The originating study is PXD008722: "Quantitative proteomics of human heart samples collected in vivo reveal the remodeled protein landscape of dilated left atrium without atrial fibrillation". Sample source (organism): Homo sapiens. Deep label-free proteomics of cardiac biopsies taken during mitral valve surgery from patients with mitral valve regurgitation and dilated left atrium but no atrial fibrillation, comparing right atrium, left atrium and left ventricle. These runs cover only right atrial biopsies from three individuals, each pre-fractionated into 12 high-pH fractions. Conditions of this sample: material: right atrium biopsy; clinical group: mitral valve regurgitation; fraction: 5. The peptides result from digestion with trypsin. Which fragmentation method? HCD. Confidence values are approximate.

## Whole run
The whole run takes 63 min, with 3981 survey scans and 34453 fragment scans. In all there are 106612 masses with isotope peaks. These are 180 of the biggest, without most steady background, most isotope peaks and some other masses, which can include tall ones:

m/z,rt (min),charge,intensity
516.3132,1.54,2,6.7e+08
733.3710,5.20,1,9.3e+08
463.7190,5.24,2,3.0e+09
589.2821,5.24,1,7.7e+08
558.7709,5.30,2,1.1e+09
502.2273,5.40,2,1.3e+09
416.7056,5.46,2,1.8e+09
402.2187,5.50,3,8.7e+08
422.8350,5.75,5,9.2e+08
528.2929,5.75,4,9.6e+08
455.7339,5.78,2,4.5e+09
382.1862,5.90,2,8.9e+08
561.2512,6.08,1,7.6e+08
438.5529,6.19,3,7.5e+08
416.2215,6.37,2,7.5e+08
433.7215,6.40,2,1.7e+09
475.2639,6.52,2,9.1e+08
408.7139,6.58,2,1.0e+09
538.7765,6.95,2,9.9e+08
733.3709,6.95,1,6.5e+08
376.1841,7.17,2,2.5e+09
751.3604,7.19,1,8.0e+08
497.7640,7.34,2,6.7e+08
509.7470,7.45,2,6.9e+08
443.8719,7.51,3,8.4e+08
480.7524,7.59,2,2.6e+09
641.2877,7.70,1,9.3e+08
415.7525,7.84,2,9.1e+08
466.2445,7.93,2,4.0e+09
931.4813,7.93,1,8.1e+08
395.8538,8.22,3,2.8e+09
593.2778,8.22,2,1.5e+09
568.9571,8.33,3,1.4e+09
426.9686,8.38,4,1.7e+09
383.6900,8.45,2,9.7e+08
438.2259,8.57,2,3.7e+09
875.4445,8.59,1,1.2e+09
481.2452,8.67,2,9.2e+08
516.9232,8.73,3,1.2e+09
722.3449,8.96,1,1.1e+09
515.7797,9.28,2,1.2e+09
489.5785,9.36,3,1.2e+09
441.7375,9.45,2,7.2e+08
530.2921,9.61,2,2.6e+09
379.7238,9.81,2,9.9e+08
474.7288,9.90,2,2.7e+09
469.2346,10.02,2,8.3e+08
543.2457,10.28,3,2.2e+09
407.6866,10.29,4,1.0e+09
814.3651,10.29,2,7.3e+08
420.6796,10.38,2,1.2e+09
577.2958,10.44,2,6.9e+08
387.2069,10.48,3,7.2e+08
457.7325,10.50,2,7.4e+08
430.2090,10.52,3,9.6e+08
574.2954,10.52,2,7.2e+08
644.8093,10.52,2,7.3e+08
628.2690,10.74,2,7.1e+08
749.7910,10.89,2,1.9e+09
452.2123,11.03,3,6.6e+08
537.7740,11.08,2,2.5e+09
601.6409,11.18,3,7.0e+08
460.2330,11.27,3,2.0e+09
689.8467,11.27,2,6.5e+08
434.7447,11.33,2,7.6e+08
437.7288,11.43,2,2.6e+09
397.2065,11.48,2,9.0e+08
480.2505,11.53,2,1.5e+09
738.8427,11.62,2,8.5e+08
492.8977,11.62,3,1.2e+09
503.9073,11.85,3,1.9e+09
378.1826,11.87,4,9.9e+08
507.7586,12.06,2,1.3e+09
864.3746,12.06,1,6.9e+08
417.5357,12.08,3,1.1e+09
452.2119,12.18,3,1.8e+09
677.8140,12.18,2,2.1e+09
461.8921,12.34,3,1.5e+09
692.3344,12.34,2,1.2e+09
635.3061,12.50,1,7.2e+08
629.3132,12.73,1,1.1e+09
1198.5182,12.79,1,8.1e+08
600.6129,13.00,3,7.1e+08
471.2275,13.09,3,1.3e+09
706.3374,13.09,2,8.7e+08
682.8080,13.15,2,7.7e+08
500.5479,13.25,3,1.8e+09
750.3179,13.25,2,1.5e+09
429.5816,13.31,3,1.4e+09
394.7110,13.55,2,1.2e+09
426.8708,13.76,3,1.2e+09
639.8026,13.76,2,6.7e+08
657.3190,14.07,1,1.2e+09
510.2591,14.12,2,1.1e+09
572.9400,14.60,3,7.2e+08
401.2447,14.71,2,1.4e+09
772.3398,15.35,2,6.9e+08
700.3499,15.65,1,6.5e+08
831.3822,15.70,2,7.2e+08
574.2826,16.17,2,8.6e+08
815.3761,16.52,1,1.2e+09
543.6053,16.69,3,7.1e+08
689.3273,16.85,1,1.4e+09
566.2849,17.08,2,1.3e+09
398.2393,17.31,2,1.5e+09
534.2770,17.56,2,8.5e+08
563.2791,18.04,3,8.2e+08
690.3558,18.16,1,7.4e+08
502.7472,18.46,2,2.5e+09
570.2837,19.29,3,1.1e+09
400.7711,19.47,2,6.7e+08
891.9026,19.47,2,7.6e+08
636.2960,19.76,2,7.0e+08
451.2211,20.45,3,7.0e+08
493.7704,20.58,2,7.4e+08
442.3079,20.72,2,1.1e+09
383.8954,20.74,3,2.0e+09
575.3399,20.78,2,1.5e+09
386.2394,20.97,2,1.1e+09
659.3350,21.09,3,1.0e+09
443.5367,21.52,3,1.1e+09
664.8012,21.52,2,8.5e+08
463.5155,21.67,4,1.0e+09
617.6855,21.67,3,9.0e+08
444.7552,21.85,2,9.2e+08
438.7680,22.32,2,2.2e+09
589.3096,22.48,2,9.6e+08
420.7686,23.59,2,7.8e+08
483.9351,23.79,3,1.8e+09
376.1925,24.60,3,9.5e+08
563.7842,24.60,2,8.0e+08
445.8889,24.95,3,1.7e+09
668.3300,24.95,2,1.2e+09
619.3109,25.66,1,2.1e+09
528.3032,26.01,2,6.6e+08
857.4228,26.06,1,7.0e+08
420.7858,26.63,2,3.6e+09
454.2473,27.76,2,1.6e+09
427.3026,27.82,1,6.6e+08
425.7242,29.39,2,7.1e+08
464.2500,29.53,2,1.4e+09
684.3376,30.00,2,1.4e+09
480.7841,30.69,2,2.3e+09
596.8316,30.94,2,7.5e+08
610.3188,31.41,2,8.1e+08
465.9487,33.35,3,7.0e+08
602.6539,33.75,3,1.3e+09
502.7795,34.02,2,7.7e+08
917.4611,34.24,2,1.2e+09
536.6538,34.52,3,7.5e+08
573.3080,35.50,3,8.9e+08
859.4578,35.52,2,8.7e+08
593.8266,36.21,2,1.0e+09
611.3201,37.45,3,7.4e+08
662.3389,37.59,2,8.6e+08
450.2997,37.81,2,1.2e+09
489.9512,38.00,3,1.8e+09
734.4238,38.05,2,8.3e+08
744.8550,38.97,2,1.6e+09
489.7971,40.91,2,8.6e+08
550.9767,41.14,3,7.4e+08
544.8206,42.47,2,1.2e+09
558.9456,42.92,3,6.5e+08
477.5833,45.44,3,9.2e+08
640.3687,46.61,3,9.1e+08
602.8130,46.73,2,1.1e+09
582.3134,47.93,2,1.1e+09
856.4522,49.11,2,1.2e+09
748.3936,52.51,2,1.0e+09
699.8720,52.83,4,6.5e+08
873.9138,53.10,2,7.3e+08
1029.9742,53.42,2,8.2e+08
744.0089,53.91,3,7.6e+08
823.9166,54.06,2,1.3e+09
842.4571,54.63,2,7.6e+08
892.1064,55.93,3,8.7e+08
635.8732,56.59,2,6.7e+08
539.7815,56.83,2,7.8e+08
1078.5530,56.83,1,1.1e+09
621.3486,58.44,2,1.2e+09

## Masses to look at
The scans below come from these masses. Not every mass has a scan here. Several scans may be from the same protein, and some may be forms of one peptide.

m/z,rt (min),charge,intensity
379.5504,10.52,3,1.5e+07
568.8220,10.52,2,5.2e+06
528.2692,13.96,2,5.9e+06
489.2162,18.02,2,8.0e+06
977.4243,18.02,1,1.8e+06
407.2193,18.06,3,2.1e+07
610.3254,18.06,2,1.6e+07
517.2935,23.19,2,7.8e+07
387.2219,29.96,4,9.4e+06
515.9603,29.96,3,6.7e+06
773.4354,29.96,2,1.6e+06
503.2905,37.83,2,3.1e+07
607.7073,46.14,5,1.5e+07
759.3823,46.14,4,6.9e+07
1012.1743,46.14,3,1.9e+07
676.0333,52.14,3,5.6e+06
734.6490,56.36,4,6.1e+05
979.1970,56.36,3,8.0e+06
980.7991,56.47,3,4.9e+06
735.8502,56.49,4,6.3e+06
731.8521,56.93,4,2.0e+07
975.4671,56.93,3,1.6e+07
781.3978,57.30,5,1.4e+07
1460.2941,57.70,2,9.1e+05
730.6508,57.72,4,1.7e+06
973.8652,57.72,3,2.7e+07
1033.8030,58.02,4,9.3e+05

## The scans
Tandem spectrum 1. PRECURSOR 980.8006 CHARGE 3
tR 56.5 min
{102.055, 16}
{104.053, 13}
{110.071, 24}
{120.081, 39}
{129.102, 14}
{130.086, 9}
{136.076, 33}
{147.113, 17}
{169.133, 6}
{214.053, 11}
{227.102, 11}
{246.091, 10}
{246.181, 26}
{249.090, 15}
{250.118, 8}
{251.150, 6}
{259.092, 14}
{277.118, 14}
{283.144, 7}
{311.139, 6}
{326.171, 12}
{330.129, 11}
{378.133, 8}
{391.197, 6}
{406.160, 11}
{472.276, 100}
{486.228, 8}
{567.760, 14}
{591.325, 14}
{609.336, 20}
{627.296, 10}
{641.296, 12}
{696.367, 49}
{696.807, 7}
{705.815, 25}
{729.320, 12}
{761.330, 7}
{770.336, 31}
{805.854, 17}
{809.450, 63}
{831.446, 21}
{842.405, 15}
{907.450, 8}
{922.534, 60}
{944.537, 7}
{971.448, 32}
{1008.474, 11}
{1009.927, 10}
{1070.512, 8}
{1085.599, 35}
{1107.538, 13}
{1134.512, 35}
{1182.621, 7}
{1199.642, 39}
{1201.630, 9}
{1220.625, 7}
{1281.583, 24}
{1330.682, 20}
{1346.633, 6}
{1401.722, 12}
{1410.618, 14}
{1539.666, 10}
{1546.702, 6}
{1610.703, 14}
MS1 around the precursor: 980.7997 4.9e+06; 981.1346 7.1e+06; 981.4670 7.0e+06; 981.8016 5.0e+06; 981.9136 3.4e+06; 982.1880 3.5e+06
Peak assignments:
147.113: y1
246.181: y2
472.276: y4
609.336: y5
696.367: y6
809.450: y7
922.534: y8
1085.599: y9
1199.642: y10
1330.682: y11
1401.722: y12
249.090: b2
378.133: b3
729.320: b6
842.405: b7
971.448: b8
486.228: b8++
1134.512: b9
567.760: b9++
1281.583: b10
641.296: b10++
1410.618: b11
705.815: b11++
1539.666: b12
770.336: b12++
1610.703: b13
805.854: b13++
1009.927: b16++
129.102: y1-H2O
130.086: y1-NH3
591.325: y5-H2O
1182.621: y10-NH3
907.450: b8-CH4SO
1070.512: b9-CH4SO
1346.633: b11-CH4SO
696.807: b11-H2O++
761.330: b12-H2O++
1546.702: b13-CH4SO
227.102: PE internal
246.091: MN internal
251.150: LH internal
259.092: EE internal
277.118: FE internal
283.144: YF-CO internal
311.139: YF internal
326.171: PEV internal
330.129: EEA internal
391.197: NYL internal
406.160: FEE internal
102.055: Imm-E
104.053: Imm-M
110.071: Imm-H
120.081: Imm-F
136.076: Imm-Y
Top hit: TM[Oxidation]ETLHLEYFEEAMNYLLSHPEVK [99%]
Protein: Acyl-coenzyme A thioesterase 2, mitochondrial (ACOT2, P49753)

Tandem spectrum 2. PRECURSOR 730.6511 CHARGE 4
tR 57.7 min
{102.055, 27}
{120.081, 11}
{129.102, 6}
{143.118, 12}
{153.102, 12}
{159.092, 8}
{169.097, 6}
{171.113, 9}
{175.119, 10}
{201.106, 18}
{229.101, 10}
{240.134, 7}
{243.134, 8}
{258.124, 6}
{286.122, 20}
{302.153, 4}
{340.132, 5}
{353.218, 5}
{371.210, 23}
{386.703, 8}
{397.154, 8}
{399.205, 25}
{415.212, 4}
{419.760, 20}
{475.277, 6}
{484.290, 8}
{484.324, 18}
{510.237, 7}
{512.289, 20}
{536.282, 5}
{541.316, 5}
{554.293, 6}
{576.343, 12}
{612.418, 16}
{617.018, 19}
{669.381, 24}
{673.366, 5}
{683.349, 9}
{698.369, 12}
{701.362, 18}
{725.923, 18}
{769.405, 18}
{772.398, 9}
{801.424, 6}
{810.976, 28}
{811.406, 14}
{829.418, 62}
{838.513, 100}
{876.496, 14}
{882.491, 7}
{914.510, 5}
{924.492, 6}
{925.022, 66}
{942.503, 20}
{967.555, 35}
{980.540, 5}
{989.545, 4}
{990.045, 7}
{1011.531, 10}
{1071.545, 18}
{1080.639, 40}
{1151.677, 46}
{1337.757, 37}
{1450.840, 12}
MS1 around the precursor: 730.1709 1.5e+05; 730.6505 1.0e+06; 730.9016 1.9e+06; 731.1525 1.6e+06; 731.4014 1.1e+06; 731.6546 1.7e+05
Peak assignments:
175.119: y1
484.324: y4
612.418: y5
838.513: y7
419.760: y7++
967.555: y8
1080.639: y9
1151.677: y10
576.343: y10++
1337.757: y11
669.381: y11++
1450.840: y12
725.923: y12++
810.976: y14++
876.496: y15++
925.022: y16++
617.018: y16+++
989.545: y17++
169.097: b2
240.134: b3
353.218: b4
554.293: b7
701.362: b8
772.398: b9
829.418: b10
942.503: b11
1071.545: b12
475.277: y8-H2O++
980.540: y17-H2O++
536.282: b7-H2O
683.349: b8-H2O
811.406: b10-H2O
924.492: b11-H2O
673.366: a8
801.424: a10
914.510: a11
143.118: LG-CO internal
171.113: LG internal
201.106: PM-CO internal
229.101: PM internal
243.134: LE internal
258.124: WA internal
286.122: PMG internal
302.153: MGL internal
371.210: LWA internal
399.205: PMGL internal
484.290: LLWA internal
512.289: PMGLL internal
698.369: PMGLLW internal
102.055: Imm-E
120.081: Imm-F
159.092: Imm-W
990.045: y17++ M+1
Top hit: APALGGSFAGLEPMGLLWALEPEKPLVR [85%] / PAALGGSFAGLEPMGLLWALEPEKPLVR [10%]
Protein: Acyl-coenzyme A thioesterase 2, mitochondrial (ACOT2, P49753) (or a close relative)

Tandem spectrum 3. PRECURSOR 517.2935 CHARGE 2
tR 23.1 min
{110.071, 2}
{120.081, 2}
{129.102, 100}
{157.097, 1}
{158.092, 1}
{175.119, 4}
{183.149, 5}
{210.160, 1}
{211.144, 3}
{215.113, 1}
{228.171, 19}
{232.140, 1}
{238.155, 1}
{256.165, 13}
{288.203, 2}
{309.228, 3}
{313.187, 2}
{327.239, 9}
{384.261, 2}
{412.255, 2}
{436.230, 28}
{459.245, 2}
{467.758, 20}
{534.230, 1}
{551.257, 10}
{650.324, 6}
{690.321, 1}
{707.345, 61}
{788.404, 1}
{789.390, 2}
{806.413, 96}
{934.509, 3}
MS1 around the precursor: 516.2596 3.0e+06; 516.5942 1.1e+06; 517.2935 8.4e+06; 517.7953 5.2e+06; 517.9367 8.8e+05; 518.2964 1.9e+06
Peak assignments:
175.119: y1
806.413: y7
228.171: b2
158.092: y1-NH3
788.404: y7-H2O
789.390: y7-NH3
210.160: b2-H2O
211.144: b2-NH3
Top hit: KVIPGSYNR [35%]
Protein: Matrix-remodeling-associated protein 5 (MXRA5, Q9NR99), if the peptide is right

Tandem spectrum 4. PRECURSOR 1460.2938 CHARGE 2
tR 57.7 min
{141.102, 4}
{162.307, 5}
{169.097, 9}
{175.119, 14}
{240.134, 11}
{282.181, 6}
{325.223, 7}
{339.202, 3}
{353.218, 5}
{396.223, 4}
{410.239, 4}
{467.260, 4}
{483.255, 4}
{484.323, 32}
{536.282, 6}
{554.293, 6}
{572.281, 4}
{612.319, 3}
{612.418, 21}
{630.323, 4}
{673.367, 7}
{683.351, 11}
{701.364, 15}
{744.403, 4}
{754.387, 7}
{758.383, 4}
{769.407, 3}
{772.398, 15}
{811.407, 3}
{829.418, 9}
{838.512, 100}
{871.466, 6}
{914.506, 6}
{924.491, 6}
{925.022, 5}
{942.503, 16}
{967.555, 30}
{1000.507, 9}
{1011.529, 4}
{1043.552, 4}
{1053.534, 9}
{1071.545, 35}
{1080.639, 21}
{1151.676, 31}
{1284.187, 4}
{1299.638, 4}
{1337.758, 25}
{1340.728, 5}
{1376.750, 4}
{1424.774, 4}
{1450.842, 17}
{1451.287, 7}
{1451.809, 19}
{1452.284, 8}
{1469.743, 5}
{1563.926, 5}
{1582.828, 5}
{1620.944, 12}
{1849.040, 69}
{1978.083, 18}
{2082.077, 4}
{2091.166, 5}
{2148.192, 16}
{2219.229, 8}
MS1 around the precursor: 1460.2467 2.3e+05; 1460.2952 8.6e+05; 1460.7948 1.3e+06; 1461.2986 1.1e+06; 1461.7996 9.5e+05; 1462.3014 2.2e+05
Same neutral mass as scan 2, in a different charge state and at about the same time. The peaks in common include scan 2's y5, y7, y8, y9, y10, y11, y12 and y16++.
Peak assignments:
175.119: y1
484.323: y4
612.418: y5
838.512: y7
967.555: y8
1080.639: y9
1151.676: y10
1337.758: y11
1450.842: y12
1563.926: y13
1620.944: y14
1849.040: y16
925.022: y16++
1978.083: y17
2091.166: y18
2148.192: y19
2219.229: y20
1284.187: y24++
1340.728: y25++
1424.774: y27++
169.097: b2
240.134: b3
353.218: b4
410.239: b5
467.260: b6
554.293: b7
701.364: b8
772.398: b9
829.418: b10
942.503: b11
1071.545: b12
1299.638: b14
1469.743: b16
1582.828: b17
2082.077: b21
536.282: b7-H2O
683.351: b8-H2O
754.387: b9-H2O
811.407: b10-H2O
924.491: b11-H2O
1053.534: b12-H2O
141.102: a2
325.223: a4
673.367: a8
744.403: a9
914.506: a11
1043.552: a12
1451.287: precursor-H2O++
282.181: PAL internal
339.202: PALG internal
396.223: PALGG internal
483.255: PALGGS internal
Top hit: APALGGSFAGLEPMGLLWALEPEKPLVR [99%]
Protein: Acyl-coenzyme A thioesterase 2, mitochondrial (ACOT2, P49753) (or a close relative)

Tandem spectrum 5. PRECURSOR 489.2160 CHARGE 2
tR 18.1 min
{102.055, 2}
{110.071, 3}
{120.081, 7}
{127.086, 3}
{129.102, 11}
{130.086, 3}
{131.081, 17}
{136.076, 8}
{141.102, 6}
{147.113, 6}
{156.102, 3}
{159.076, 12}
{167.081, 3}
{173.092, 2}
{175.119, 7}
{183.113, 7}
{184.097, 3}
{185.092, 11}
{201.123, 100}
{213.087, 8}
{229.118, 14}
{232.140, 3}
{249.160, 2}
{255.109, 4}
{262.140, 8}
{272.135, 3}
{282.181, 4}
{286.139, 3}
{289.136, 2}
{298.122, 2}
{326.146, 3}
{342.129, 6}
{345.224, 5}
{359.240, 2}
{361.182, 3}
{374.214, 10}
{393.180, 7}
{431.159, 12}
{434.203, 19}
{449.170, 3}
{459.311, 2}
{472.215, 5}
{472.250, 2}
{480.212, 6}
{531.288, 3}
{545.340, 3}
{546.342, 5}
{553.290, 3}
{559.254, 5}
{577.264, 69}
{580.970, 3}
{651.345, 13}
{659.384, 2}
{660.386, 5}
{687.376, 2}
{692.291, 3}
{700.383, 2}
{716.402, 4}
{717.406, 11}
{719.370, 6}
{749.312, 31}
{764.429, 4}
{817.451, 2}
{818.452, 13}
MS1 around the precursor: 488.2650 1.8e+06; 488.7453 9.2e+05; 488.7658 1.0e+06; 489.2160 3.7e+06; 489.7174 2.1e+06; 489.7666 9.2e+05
Peak assignments:
147.113: y1
262.140: y2
393.180: y3
480.212: y4
577.264: y5
289.136: y5++
692.291: y6
749.312: y7
229.118: b2
286.139: b3
129.102: y1-H2O
130.086: y1-NH3
559.254: y5-H2O
201.123: a2
167.081: PS-H2O internal
185.092: PS internal
213.087: DP internal
431.159: DPSM internal
Top hit: DLGDPSMDK [99%]
Protein: Obscurin (OBSCN, Q5VST9)

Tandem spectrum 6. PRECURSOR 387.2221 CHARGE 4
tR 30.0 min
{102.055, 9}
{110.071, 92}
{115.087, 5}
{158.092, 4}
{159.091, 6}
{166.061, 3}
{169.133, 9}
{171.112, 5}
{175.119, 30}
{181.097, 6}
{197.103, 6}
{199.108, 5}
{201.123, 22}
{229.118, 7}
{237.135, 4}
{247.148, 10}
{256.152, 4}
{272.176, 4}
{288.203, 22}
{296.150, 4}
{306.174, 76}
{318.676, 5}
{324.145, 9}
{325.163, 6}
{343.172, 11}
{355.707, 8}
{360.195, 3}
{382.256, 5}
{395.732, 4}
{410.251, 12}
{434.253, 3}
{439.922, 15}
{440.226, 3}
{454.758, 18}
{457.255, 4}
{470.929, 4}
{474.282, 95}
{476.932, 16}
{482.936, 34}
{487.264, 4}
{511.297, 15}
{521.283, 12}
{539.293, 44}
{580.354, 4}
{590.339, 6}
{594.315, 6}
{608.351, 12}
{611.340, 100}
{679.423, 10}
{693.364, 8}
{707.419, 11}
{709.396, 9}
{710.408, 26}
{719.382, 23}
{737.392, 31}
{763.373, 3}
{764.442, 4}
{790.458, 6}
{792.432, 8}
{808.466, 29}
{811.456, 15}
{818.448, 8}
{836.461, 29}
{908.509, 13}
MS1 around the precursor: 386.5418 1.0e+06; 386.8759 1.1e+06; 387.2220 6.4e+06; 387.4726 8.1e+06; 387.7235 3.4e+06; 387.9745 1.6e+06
Peak assignments:
175.119: y1
288.203: y2
474.282: y3
611.340: y4
306.174: y4++
710.408: y5
355.707: y5++
811.456: y6
908.509: y7
454.758: y7++
439.922: y11+++
482.936: y12+++
229.118: b2
539.293: b5
836.461: b8
158.092: y1-NH3
457.255: y3-NH3
594.315: y4-NH3
521.283: b5-H2O
818.448: b8-H2O
201.123: a2
511.297: a5
808.466: a8
171.112: PT-CO internal
181.097: PT-H2O internal
199.108: PT internal
237.135: VH internal
296.150: HW-CO internal
324.145: HW internal
325.163: EGR-H2O internal
343.172: EGR internal
410.251: GRPV internal
440.226: EGRP internal
102.055: Imm-E
110.071: Imm-H
159.091: Imm-W
Top hit: VEGRPVPTVHWLR [99%]
Protein: Obscurin (OBSCN, Q5VST9)

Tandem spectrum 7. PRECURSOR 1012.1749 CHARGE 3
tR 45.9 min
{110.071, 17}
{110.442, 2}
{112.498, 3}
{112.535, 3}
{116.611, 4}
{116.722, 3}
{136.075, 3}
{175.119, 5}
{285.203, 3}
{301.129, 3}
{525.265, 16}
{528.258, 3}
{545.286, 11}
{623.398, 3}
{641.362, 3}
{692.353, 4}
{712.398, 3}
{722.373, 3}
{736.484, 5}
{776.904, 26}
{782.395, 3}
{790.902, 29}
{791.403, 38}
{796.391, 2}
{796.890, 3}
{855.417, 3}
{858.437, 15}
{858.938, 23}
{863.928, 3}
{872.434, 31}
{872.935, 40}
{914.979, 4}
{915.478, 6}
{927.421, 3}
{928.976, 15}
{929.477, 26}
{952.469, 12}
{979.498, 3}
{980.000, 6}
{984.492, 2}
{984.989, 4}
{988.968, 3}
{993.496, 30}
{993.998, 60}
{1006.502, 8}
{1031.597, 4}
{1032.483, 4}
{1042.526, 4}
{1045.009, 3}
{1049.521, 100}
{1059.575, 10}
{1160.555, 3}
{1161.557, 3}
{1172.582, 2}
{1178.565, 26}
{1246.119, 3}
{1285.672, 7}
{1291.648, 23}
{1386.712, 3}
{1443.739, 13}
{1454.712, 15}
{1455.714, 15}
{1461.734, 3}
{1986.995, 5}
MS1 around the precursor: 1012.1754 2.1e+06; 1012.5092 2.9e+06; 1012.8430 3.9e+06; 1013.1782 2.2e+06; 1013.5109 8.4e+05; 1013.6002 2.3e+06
Peak assignments:
175.119: y1
545.286: y4
692.353: y5
855.417: y6
952.469: y7
1049.521: y8
525.265: y8++
1178.565: y9
1291.648: y10
1454.712: y11
796.391: y12++
285.203: b2
623.398: b5
736.484: b6
1059.575: b8
1285.672: b10
1386.712: b11
1443.739: b12
722.373: b12++
790.902: b13++
872.434: b14++
928.976: b15++
993.496: b16++
528.258: y4-NH3
1160.555: y9-H2O
782.395: b13-NH3++
863.928: b14-NH3++
984.492: b16-H2O++
984.989: b16-NH3++
1006.502: precursor-NH3+++
301.129: HY internal
110.071: Imm-H
136.075: Imm-Y
791.403: b13++ M+1
796.890: y12++ M+1
872.935: b14++ M+1
929.477: b15++ M+1
993.998: b16++ M+1
1161.557: y9-H2O M+1
1455.714: y11 M+1
Top hit: RKPQIIC[Carbamidomethyl]YPETGHYIEPPYFPLC[Carbamidomethyl]R [99%]
Protein: Acyl-coenzyme A thioesterase 2, mitochondrial (ACOT2, P49753) (or a close relative)

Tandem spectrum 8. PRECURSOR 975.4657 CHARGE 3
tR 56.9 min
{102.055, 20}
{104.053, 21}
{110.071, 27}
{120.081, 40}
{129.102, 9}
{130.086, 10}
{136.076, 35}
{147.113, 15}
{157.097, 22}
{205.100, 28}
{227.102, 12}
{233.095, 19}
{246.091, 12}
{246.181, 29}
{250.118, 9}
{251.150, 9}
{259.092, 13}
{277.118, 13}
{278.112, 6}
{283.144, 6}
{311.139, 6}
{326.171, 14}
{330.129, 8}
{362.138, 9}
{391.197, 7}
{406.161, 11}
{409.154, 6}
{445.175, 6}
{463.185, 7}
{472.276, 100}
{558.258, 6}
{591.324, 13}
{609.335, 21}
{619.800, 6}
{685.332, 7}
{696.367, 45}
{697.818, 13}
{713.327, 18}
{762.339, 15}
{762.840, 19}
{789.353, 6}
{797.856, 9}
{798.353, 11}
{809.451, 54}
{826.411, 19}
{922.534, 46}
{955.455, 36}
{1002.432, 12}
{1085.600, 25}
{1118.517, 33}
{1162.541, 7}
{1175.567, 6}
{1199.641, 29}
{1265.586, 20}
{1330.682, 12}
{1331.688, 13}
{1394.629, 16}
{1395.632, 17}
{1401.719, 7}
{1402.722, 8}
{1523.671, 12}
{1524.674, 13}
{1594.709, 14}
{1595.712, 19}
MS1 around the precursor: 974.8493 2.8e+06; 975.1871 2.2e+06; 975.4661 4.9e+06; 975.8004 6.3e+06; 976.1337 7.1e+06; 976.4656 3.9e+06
Compared with scan 1, this peptide measures about 16.00 Da lighter. The peaks in common include that scan's y5, y6, y7, y8, y9, y10, y11 and y12. Moved by the same mass: that scan's b3 to 362.138, b6 to 713.327, b7 to 826.411, b8 to 955.455, b9 to 1118.517.
Peak assignments:
147.113: y1
246.181: y2
472.276: y4
609.335: y5
696.367: y6
809.451: y7
922.534: y8
1085.600: y9
1199.641: y10
1330.682: y11
1401.719: y12
233.095: b2
362.138: b3
463.185: b4
713.327: b6
826.411: b7
955.455: b8
1118.517: b9
1265.586: b10
1394.629: b11
697.818: b11++
1523.671: b12
762.339: b12++
1594.709: b13
797.856: b13++
129.102: y1-H2O
130.086: y1-NH3
591.324: y5-H2O
445.175: b4-H2O
558.258: b5-H2O
205.100: a2
685.332: a6
227.102: PE internal
246.091: MN internal
250.118: NY-CO internal
251.150: LH internal
259.092: EE internal
277.118: FE internal
278.112: NY internal
283.144: YF-CO internal
311.139: YF internal
326.171: PEV internal
330.129: EEA internal
391.197: NYL internal
406.161: FEE internal
409.154: MNY internal
102.055: Imm-E
104.053: Imm-M
110.071: Imm-H
120.081: Imm-F
136.076: Imm-Y
762.840: b12++ M+1
798.353: b13++ M+1
1331.688: y11 M+1
1395.632: b11 M+1
1402.722: y12 M+1
1524.674: b12 M+1
1595.712: b13 M+1
Top hit: TMETLHLEYFEEAMNYLLSHPEVK [99%]
Protein: Acyl-coenzyme A thioesterase 2, mitochondrial (ACOT2, P49753)

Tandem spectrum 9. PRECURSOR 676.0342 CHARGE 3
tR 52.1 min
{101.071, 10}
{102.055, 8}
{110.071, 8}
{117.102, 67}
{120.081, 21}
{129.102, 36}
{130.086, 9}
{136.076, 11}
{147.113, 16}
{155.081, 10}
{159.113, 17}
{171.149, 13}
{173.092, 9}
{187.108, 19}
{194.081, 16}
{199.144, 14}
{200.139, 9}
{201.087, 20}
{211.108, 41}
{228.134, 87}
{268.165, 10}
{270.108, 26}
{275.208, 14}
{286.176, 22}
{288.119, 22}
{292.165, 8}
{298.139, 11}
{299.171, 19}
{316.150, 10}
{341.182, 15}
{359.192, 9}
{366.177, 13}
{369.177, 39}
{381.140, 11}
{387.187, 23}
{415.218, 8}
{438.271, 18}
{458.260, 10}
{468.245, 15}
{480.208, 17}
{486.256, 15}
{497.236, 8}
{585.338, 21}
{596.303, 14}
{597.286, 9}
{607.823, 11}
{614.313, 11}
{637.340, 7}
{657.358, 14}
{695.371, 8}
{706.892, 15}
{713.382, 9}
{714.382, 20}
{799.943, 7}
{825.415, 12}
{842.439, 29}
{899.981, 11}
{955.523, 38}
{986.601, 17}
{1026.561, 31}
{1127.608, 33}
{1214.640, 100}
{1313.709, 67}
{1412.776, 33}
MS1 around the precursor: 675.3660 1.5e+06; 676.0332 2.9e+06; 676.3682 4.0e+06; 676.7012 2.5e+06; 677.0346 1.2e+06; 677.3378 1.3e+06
Peak assignments:
147.113: y1
275.208: y2
438.271: y3
585.338: y4
714.382: y5
842.439: y6
955.523: y7
1026.561: y8
1127.608: y9
1214.640: y10
607.823: y10++
1313.709: y11
657.358: y11++
1412.776: y12
706.892: y12++
799.943: y14++
899.981: y16++
228.134: b2
299.171: b3
614.313: b6
713.382: b7
129.102: y1-H2O
130.086: y1-NH3
825.415: y6-NH3
211.108: b2-NH3
497.236: b5-H2O
596.303: b6-H2O
597.286: b6-NH3
695.371: b7-H2O
200.139: a2
155.081: TA-H2O internal
159.113: SV-CO internal
171.149: VV-CO internal
173.092: TA internal
187.108: SV internal
199.144: VV internal
201.087: AE internal
268.165: SVV-H2O internal
270.108: AES-H2O internal
286.176: SVV internal
288.119: AES internal
292.165: YK internal
298.139: ESV-H2O internal
316.150: ESV internal
359.192: VSTA internal
387.187: AESV internal
415.218: ESVV internal
101.071: Imm-Q
102.055: Imm-E
120.081: Imm-F
136.076: Imm-Y
Top hit: VQAESVVVSTAIQEFYKK [99%]
Protein: Obscurin (OBSCN, Q5VST9)

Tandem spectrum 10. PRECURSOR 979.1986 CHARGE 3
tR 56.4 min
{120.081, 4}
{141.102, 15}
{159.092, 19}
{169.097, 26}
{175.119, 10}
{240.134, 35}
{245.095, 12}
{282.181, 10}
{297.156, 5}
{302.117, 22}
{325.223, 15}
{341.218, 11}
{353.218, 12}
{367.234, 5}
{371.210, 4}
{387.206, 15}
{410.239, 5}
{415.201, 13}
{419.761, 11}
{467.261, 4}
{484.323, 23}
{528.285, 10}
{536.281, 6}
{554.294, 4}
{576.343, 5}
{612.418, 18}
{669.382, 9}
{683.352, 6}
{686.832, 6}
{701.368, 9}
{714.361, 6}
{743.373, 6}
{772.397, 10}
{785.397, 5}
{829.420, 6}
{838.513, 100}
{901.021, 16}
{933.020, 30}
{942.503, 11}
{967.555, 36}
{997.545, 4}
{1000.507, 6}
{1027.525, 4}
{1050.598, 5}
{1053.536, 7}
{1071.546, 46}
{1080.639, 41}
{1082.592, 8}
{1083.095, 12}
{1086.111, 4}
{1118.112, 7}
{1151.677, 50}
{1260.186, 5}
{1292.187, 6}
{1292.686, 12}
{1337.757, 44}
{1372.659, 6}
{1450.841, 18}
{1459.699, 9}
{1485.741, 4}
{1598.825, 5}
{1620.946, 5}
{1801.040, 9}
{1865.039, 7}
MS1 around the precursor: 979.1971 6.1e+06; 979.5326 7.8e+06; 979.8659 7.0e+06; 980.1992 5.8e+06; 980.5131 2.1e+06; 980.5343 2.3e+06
Against scan 2, this peptide measures about 16.00 Da heavier. Recurring here: that scan's y7++, y8, y9, y10, y10++, y11, y11++ and y12. Shifted by that mass, divided by the ion's charge: scan 2's y16++ to 933.020, y17++ to 997.545.
Peak assignments:
175.119: y1
484.323: y4
612.418: y5
838.513: y7
419.761: y7++
967.555: y8
1080.639: y9
1151.677: y10
576.343: y10++
1337.757: y11
669.382: y11++
1450.841: y12
1620.946: y14
1865.039: y16
933.020: y16++
997.545: y17++
1082.592: y19++
1118.112: y20++
1292.187: y24++
169.097: b2
240.134: b3
353.218: b4
410.239: b5
467.261: b6
554.294: b7
701.368: b8
772.397: b9
829.420: b10
942.503: b11
1071.546: b12
1372.659: b15
1485.741: b16
1598.825: b17
1801.040: y16-CH4SO
901.021: y16-CH4SO++
1050.598: y19-CH4SO++
1086.111: y20-CH4SO++
1260.186: y24-CH4SO++
536.281: b7-H2O
683.352: b8-H2O
1053.536: b12-H2O
141.102: a2
325.223: a4
245.095: PM[Oxidation] internal
282.181: PAL internal
302.117: PM[Oxidation]G internal
371.210: LWA internal
415.201: PM[Oxidation]GL internal
528.285: PM[Oxidation]GLL internal
714.361: PM[Oxidation]GLLW internal
120.081: Imm-F
159.092: Imm-W
1083.095: y19++ M+1
1292.686: y24++ M+1
Top hit: APALGGSFAGLEPM[Oxidation]GLLWALEPEKPLVR [90%] / PAALGGSFAGLEPM[Oxidation]GLLWALEPEKPLVR [5%]
Protein: Acyl-coenzyme A thioesterase 2, mitochondrial (ACOT2, P49753) (or a close relative)

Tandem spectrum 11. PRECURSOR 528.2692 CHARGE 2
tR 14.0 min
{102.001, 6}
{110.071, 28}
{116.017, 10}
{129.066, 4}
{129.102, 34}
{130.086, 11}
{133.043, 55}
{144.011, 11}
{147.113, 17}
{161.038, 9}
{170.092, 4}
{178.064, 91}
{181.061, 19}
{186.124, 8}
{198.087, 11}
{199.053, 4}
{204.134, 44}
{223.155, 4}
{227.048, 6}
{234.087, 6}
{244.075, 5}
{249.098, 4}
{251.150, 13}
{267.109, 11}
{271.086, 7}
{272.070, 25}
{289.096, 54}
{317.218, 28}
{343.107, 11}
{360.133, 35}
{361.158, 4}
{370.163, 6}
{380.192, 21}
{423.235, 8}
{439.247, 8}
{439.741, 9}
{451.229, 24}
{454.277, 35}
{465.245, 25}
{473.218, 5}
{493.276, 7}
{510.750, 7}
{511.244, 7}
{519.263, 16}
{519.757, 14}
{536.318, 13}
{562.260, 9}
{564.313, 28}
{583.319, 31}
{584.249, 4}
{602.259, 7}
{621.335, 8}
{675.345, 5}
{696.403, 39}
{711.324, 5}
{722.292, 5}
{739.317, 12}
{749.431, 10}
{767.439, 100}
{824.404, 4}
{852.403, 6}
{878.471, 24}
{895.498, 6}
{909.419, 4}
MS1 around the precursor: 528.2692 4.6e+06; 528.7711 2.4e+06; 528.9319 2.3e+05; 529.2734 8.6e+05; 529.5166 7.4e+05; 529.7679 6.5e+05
Peak assignments:
147.113: y1
204.134: y2
317.218: y3
454.277: y4
583.319: y5
696.403: y6
767.439: y7
895.498: y8
289.096: b2
360.133: b3
473.218: b4
602.259: b5
739.317: b6
370.163: b6++
852.403: b7
909.419: b8
129.102: y1-H2O
130.086: y1-NH3
186.124: y2-H2O
749.431: y7-H2O
878.471: y8-NH3
439.247: y8-H2O++
439.741: y8-NH3++
271.086: b2-H2O
272.070: b2-NH3
343.107: b3-NH3
584.249: b5-H2O
722.292: b6-NH3
361.158: b6-H2O++
133.043: a1
711.324: a6
824.404: a7
519.263: precursor-H2O++
519.757: precursor-NH3++
223.155: HL-CO internal
249.098: EH-H2O internal
251.150: HL internal
267.109: EH internal
380.192: LEH internal
451.229: ALEH internal
493.276: LEHL internal
110.071: Imm-H
Top hit: C[Carbamidomethyl]QALEHLGK [99%]
Protein: Protein unc-45 homolog B (UNC45B, Q8IWX7)

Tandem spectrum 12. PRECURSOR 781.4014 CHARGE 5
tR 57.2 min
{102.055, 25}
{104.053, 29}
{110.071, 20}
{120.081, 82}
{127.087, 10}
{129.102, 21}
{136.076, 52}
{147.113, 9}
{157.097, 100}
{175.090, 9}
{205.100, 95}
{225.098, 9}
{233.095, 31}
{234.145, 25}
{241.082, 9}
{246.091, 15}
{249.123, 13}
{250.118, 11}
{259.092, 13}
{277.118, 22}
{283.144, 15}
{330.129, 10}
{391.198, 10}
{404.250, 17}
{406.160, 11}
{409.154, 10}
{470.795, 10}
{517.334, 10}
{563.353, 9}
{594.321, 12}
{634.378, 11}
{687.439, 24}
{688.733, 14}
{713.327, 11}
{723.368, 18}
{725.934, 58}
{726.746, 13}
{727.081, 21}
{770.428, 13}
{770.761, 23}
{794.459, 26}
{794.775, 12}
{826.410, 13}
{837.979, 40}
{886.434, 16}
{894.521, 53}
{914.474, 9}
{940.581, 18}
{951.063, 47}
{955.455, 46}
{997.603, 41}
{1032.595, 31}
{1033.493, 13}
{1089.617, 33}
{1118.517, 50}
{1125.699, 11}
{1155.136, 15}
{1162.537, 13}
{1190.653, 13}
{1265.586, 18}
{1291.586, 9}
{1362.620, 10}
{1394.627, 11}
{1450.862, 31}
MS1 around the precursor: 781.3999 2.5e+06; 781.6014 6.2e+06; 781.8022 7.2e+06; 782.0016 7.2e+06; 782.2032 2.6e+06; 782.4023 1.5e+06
Compared with scan 8, this peptide measures about 978.60 Da heavier. Shared peaks include scan 8's b2, b6, b7, b8, b9, b10, b11 and y1. Moved by the same mass: that scan's y4 to 1450.862 (y15 here).
Peak assignments:
147.113: y1
234.145: y2
404.250: y4
517.334: y5
687.439: y7
940.581: y10
470.795: y10++
997.603: y11
1125.699: y12
563.353: y12++
1450.862: y15
725.934: y15++
794.459: y16++
837.979: y17++
894.521: y18++
951.063: y19++
634.378: y19+++
1032.595: y20++
688.733: y20+++
1089.617: y21++
726.746: y21+++
1155.136: y22++
770.428: y22+++
1190.653: y23++
233.095: b2
713.327: b6
826.410: b7
955.455: b8
1118.517: b9
1265.586: b10
1394.627: b11
129.102: y1-H2O
205.100: a2
157.097: GV internal
225.098: SH internal
241.082: EE-H2O internal
246.091: MN internal
249.123: FE-CO internal
259.092: EE internal
277.118: FE internal
330.129: EEA internal
391.198: NYL internal
406.160: FEE internal
409.154: MNY internal
102.055: Imm-E
104.053: Imm-M
110.071: Imm-H
120.081: Imm-F
136.076: Imm-Y
727.081: y21+++ M+1
770.761: y22+++ M+1
Top hit: TMETLHLEYFEEAMNYLLSHPEVKGPGVGLLGISK [99%]
Protein: Acyl-coenzyme A thioesterase 2, mitochondrial (ACOT2, P49753)

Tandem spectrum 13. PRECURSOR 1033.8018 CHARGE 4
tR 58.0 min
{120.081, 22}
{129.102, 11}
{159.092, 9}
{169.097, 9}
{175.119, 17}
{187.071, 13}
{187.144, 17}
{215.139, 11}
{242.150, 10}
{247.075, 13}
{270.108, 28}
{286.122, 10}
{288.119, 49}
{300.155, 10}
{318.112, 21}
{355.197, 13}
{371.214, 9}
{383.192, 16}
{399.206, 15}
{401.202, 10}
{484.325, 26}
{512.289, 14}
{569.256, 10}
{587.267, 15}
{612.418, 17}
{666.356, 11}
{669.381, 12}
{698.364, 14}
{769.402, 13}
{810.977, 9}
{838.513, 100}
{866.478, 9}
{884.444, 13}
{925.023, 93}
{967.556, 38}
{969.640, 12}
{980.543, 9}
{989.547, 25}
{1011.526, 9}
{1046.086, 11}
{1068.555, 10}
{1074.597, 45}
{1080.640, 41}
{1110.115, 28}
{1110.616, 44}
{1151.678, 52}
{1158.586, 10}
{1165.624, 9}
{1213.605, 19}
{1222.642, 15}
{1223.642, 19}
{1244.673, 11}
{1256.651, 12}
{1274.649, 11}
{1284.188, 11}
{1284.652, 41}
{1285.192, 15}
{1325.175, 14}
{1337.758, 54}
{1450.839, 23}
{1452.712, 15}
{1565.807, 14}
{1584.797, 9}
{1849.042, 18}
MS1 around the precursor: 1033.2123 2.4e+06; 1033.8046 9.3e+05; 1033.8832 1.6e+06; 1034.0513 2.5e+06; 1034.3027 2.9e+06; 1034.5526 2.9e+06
Compared with scan 2, this peptide measures about 1212.60 Da heavier. Shared peaks include scan 2's y9, y10, y11, y11++, y12, y14++, y16++ and y17++. Shifted by that mass: scan 2's b4 to 1565.807 (b15 here).
Peak assignments:
175.119: y1
484.325: y4
612.418: y5
838.513: y7
967.556: y8
1080.640: y9
1151.678: y10
1337.758: y11
669.381: y11++
1450.839: y12
810.977: y14++
1849.042: y16
925.023: y16++
989.547: y17++
1046.086: y18++
1074.597: y19++
1110.115: y20++
1284.188: y24++
1244.673: y35+++
187.071: b2
288.119: b3
401.202: b4
587.267: b6
1213.605: b11
1284.652: b12
1565.807: b15
980.543: y17-H2O++
270.108: b3-H2O
383.192: b4-H2O
569.256: b6-H2O
1256.651: a12
169.097: AP internal
187.144: TL-CO internal
215.139: TL internal
242.150: ALG internal
286.122: PMG internal
300.155: LGE internal
355.197: PEK internal
399.206: PMGL internal
512.289: PMGLL internal
698.364: PMGLLW internal
120.081: Imm-F
159.092: Imm-W
1110.616: y20++ M+1
Top hit: ADTLGELDLERAPALGGSFAGLEPMGLLWALEPEKPLVR [99%]
Protein: Acyl-coenzyme A thioesterase 2, mitochondrial (ACOT2, P49753) (or a close relative)

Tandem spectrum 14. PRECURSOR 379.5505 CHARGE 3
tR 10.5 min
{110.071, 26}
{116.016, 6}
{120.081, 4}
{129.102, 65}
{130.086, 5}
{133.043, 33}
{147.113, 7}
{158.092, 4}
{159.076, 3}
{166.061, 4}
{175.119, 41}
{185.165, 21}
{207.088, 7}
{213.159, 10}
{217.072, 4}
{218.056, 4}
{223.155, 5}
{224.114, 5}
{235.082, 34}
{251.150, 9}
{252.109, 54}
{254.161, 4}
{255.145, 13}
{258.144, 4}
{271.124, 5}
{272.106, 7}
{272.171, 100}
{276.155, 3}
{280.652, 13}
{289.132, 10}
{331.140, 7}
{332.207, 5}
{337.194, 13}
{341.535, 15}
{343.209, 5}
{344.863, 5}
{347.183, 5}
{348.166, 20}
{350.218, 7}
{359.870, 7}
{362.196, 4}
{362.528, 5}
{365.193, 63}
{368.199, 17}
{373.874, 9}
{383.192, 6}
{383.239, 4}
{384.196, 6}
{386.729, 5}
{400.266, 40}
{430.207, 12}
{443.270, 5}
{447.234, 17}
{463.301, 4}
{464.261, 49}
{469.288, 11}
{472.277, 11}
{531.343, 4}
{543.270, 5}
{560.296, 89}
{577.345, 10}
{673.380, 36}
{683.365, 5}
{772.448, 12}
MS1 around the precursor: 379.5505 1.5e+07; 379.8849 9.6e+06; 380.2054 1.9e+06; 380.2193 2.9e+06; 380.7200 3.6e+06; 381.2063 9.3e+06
Peak assignments:
175.119: y1
272.171: y2
400.266: y3
560.296: y4
280.652: y4++
673.380: y5
337.194: y5++
772.448: y6
386.729: y6++
443.270: y7++
341.535: y8+++
252.109: b2
365.193: b3
464.261: b4
577.345: b5
158.092: y1-NH3
254.161: y2-H2O
255.145: y2-NH3
383.239: y3-NH3
543.270: y4-NH3
235.082: b2-NH3
347.183: b3-H2O
348.166: b3-NH3
447.234: b4-NH3
224.114: a2
373.874: precursor-NH3+++
185.165: LV-CO internal
213.159: LV internal
223.155: HL-CO internal
251.150: HL internal
289.132: C[Carbamidomethyl]K internal
350.218: HLV internal
463.301: HLVI internal
110.071: Imm-H
133.043: Imm-C(cam)
Top hit: NHLVIC[Carbamidomethyl]KPR [99%]
Protein: Obscurin (OBSCN, Q5VST9)

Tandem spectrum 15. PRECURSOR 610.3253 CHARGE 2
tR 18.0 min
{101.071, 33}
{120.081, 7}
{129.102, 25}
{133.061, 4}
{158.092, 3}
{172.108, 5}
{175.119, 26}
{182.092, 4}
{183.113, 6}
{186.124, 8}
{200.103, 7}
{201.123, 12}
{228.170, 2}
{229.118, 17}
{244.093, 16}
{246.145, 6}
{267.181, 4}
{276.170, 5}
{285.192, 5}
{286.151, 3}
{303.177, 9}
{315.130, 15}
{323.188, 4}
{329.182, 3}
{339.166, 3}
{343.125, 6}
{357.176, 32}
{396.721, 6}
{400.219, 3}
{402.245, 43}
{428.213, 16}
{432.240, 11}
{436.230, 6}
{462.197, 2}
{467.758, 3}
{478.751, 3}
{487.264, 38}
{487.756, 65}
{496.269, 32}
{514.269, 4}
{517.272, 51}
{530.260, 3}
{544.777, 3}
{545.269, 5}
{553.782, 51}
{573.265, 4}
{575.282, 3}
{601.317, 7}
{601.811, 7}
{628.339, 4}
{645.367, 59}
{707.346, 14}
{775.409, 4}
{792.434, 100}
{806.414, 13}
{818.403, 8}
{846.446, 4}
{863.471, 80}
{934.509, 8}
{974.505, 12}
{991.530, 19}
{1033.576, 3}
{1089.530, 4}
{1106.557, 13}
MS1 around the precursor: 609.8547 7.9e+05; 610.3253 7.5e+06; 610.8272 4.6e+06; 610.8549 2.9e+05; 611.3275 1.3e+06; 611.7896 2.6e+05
Peak assignments:
175.119: y1
303.177: y2
402.245: y3
517.272: y4
645.367: y5
323.188: y5++
792.434: y6
396.721: y6++
863.471: y7
432.240: y7++
991.530: y8
496.269: y8++
1106.557: y9
553.782: y9++
229.118: b2
357.176: b3
428.213: b4
575.282: b5
818.403: b7
158.092: y1-NH3
286.151: y2-NH3
628.339: y5-NH3
775.409: y6-NH3
846.446: y7-NH3
974.505: y8-NH3
487.264: y8-H2O++
487.756: y8-NH3++
1089.530: y9-NH3
544.777: y9-H2O++
545.269: y9-NH3++
339.166: b3-H2O
514.269: b9-H2O++
201.123: a2
329.182: a3
400.219: a4
601.317: precursor-H2O++
601.811: precursor-NH3++
172.108: QA-CO internal
200.103: QA internal
244.093: DQ internal
276.170: FK internal
315.130: DQA internal
462.197: DQAF internal
101.071: Imm-Q
120.081: Imm-F
Top hit: LDQAFKDVQR [99%]
Protein: Protein unc-45 homolog B (UNC45B, Q8IWX7)

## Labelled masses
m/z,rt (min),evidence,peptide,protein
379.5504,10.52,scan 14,NHLVIC[Carbamidomethyl]KPR,OBSCN
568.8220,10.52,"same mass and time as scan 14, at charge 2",NHLVIC[Carbamidomethyl]KPR,OBSCN
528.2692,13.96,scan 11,C[Carbamidomethyl]QALEHLGK,UNC45B
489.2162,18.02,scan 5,DLGDPSMDK,OBSCN
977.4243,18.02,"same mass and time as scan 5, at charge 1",DLGDPSMDK,OBSCN
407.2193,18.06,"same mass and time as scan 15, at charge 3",LDQAFKDVQR,UNC45B
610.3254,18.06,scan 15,LDQAFKDVQR,UNC45B
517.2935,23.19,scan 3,KVIPGSYNR (only a guess),"MXRA5, if the peptide is right"
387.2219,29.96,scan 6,VEGRPVPTVHWLR,OBSCN
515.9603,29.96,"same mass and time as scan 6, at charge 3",VEGRPVPTVHWLR,OBSCN
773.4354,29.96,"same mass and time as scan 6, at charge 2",VEGRPVPTVHWLR,OBSCN
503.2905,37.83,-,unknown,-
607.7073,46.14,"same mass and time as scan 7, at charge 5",RKPQIIC[Carbamidomethyl]YPETGHYIEPPYFPLC[Carbamidomethyl]R,ACOT2 (or a close relative)
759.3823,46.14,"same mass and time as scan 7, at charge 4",RKPQIIC[Carbamidomethyl]YPETGHYIEPPYFPLC[Carbamidomethyl]R,ACOT2 (or a close relative)
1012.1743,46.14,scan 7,RKPQIIC[Carbamidomethyl]YPETGHYIEPPYFPLC[Carbamidomethyl]R,ACOT2 (or a close relative)
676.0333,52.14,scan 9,VQAESVVVSTAIQEFYKK,OBSCN
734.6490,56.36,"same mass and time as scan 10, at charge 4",APALGGSFAGLEPM[Oxidation]GLLWALEPEKPLVR,ACOT2 (or a close relative)
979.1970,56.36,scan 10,APALGGSFAGLEPM[Oxidation]GLLWALEPEKPLVR,ACOT2 (or a close relative)
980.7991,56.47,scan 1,TM[Oxidation]ETLHLEYFEEAMNYLLSHPEVK,ACOT2
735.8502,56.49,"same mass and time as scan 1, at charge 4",TM[Oxidation]ETLHLEYFEEAMNYLLSHPEVK,ACOT2
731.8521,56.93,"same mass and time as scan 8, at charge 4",TMETLHLEYFEEAMNYLLSHPEVK,ACOT2
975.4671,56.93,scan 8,TMETLHLEYFEEAMNYLLSHPEVK,ACOT2
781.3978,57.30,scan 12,TMETLHLEYFEEAMNYLLSHPEVKGPGVGLLGISK,ACOT2
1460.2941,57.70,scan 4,APALGGSFAGLEPMGLLWALEPEKPLVR,ACOT2 (or a close relative)
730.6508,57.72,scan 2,APALGGSFAGLEPMGLLWALEPEKPLVR,ACOT2 (or a close relative)
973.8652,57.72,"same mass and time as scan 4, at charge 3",APALGGSFAGLEPMGLLWALEPEKPLVR,ACOT2 (or a close relative)
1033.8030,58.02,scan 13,ADTLGELDLERAPALGGSFAGLEPMGLLWALEPEKPLVR,ACOT2 (or a close relative)

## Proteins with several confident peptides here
- Scans 1, 2, 4, 7, 8, 10, 12 and 13: 5 peptides of Acyl-coenzyme A thioesterase 2, mitochondrial (ACOT2, P49753). These scans cover residues 116-154, 261-295 and 410-433 of its 483 residues. 3 of the peptides could also come from a close relative.
- Scans 5, 6, 9 and 14: 4 peptides of Obscurin (OBSCN, Q5VST9). These scans cover residues 4866-4874, 5394-5406, 5789-5806 and 5927-5935 of its 7968 residues.
- Scans 11 and 15: 2 peptides of Protein unc-45 homolog B (UNC45B, Q8IWX7). These scans cover residues 84-102 of its 931 residues.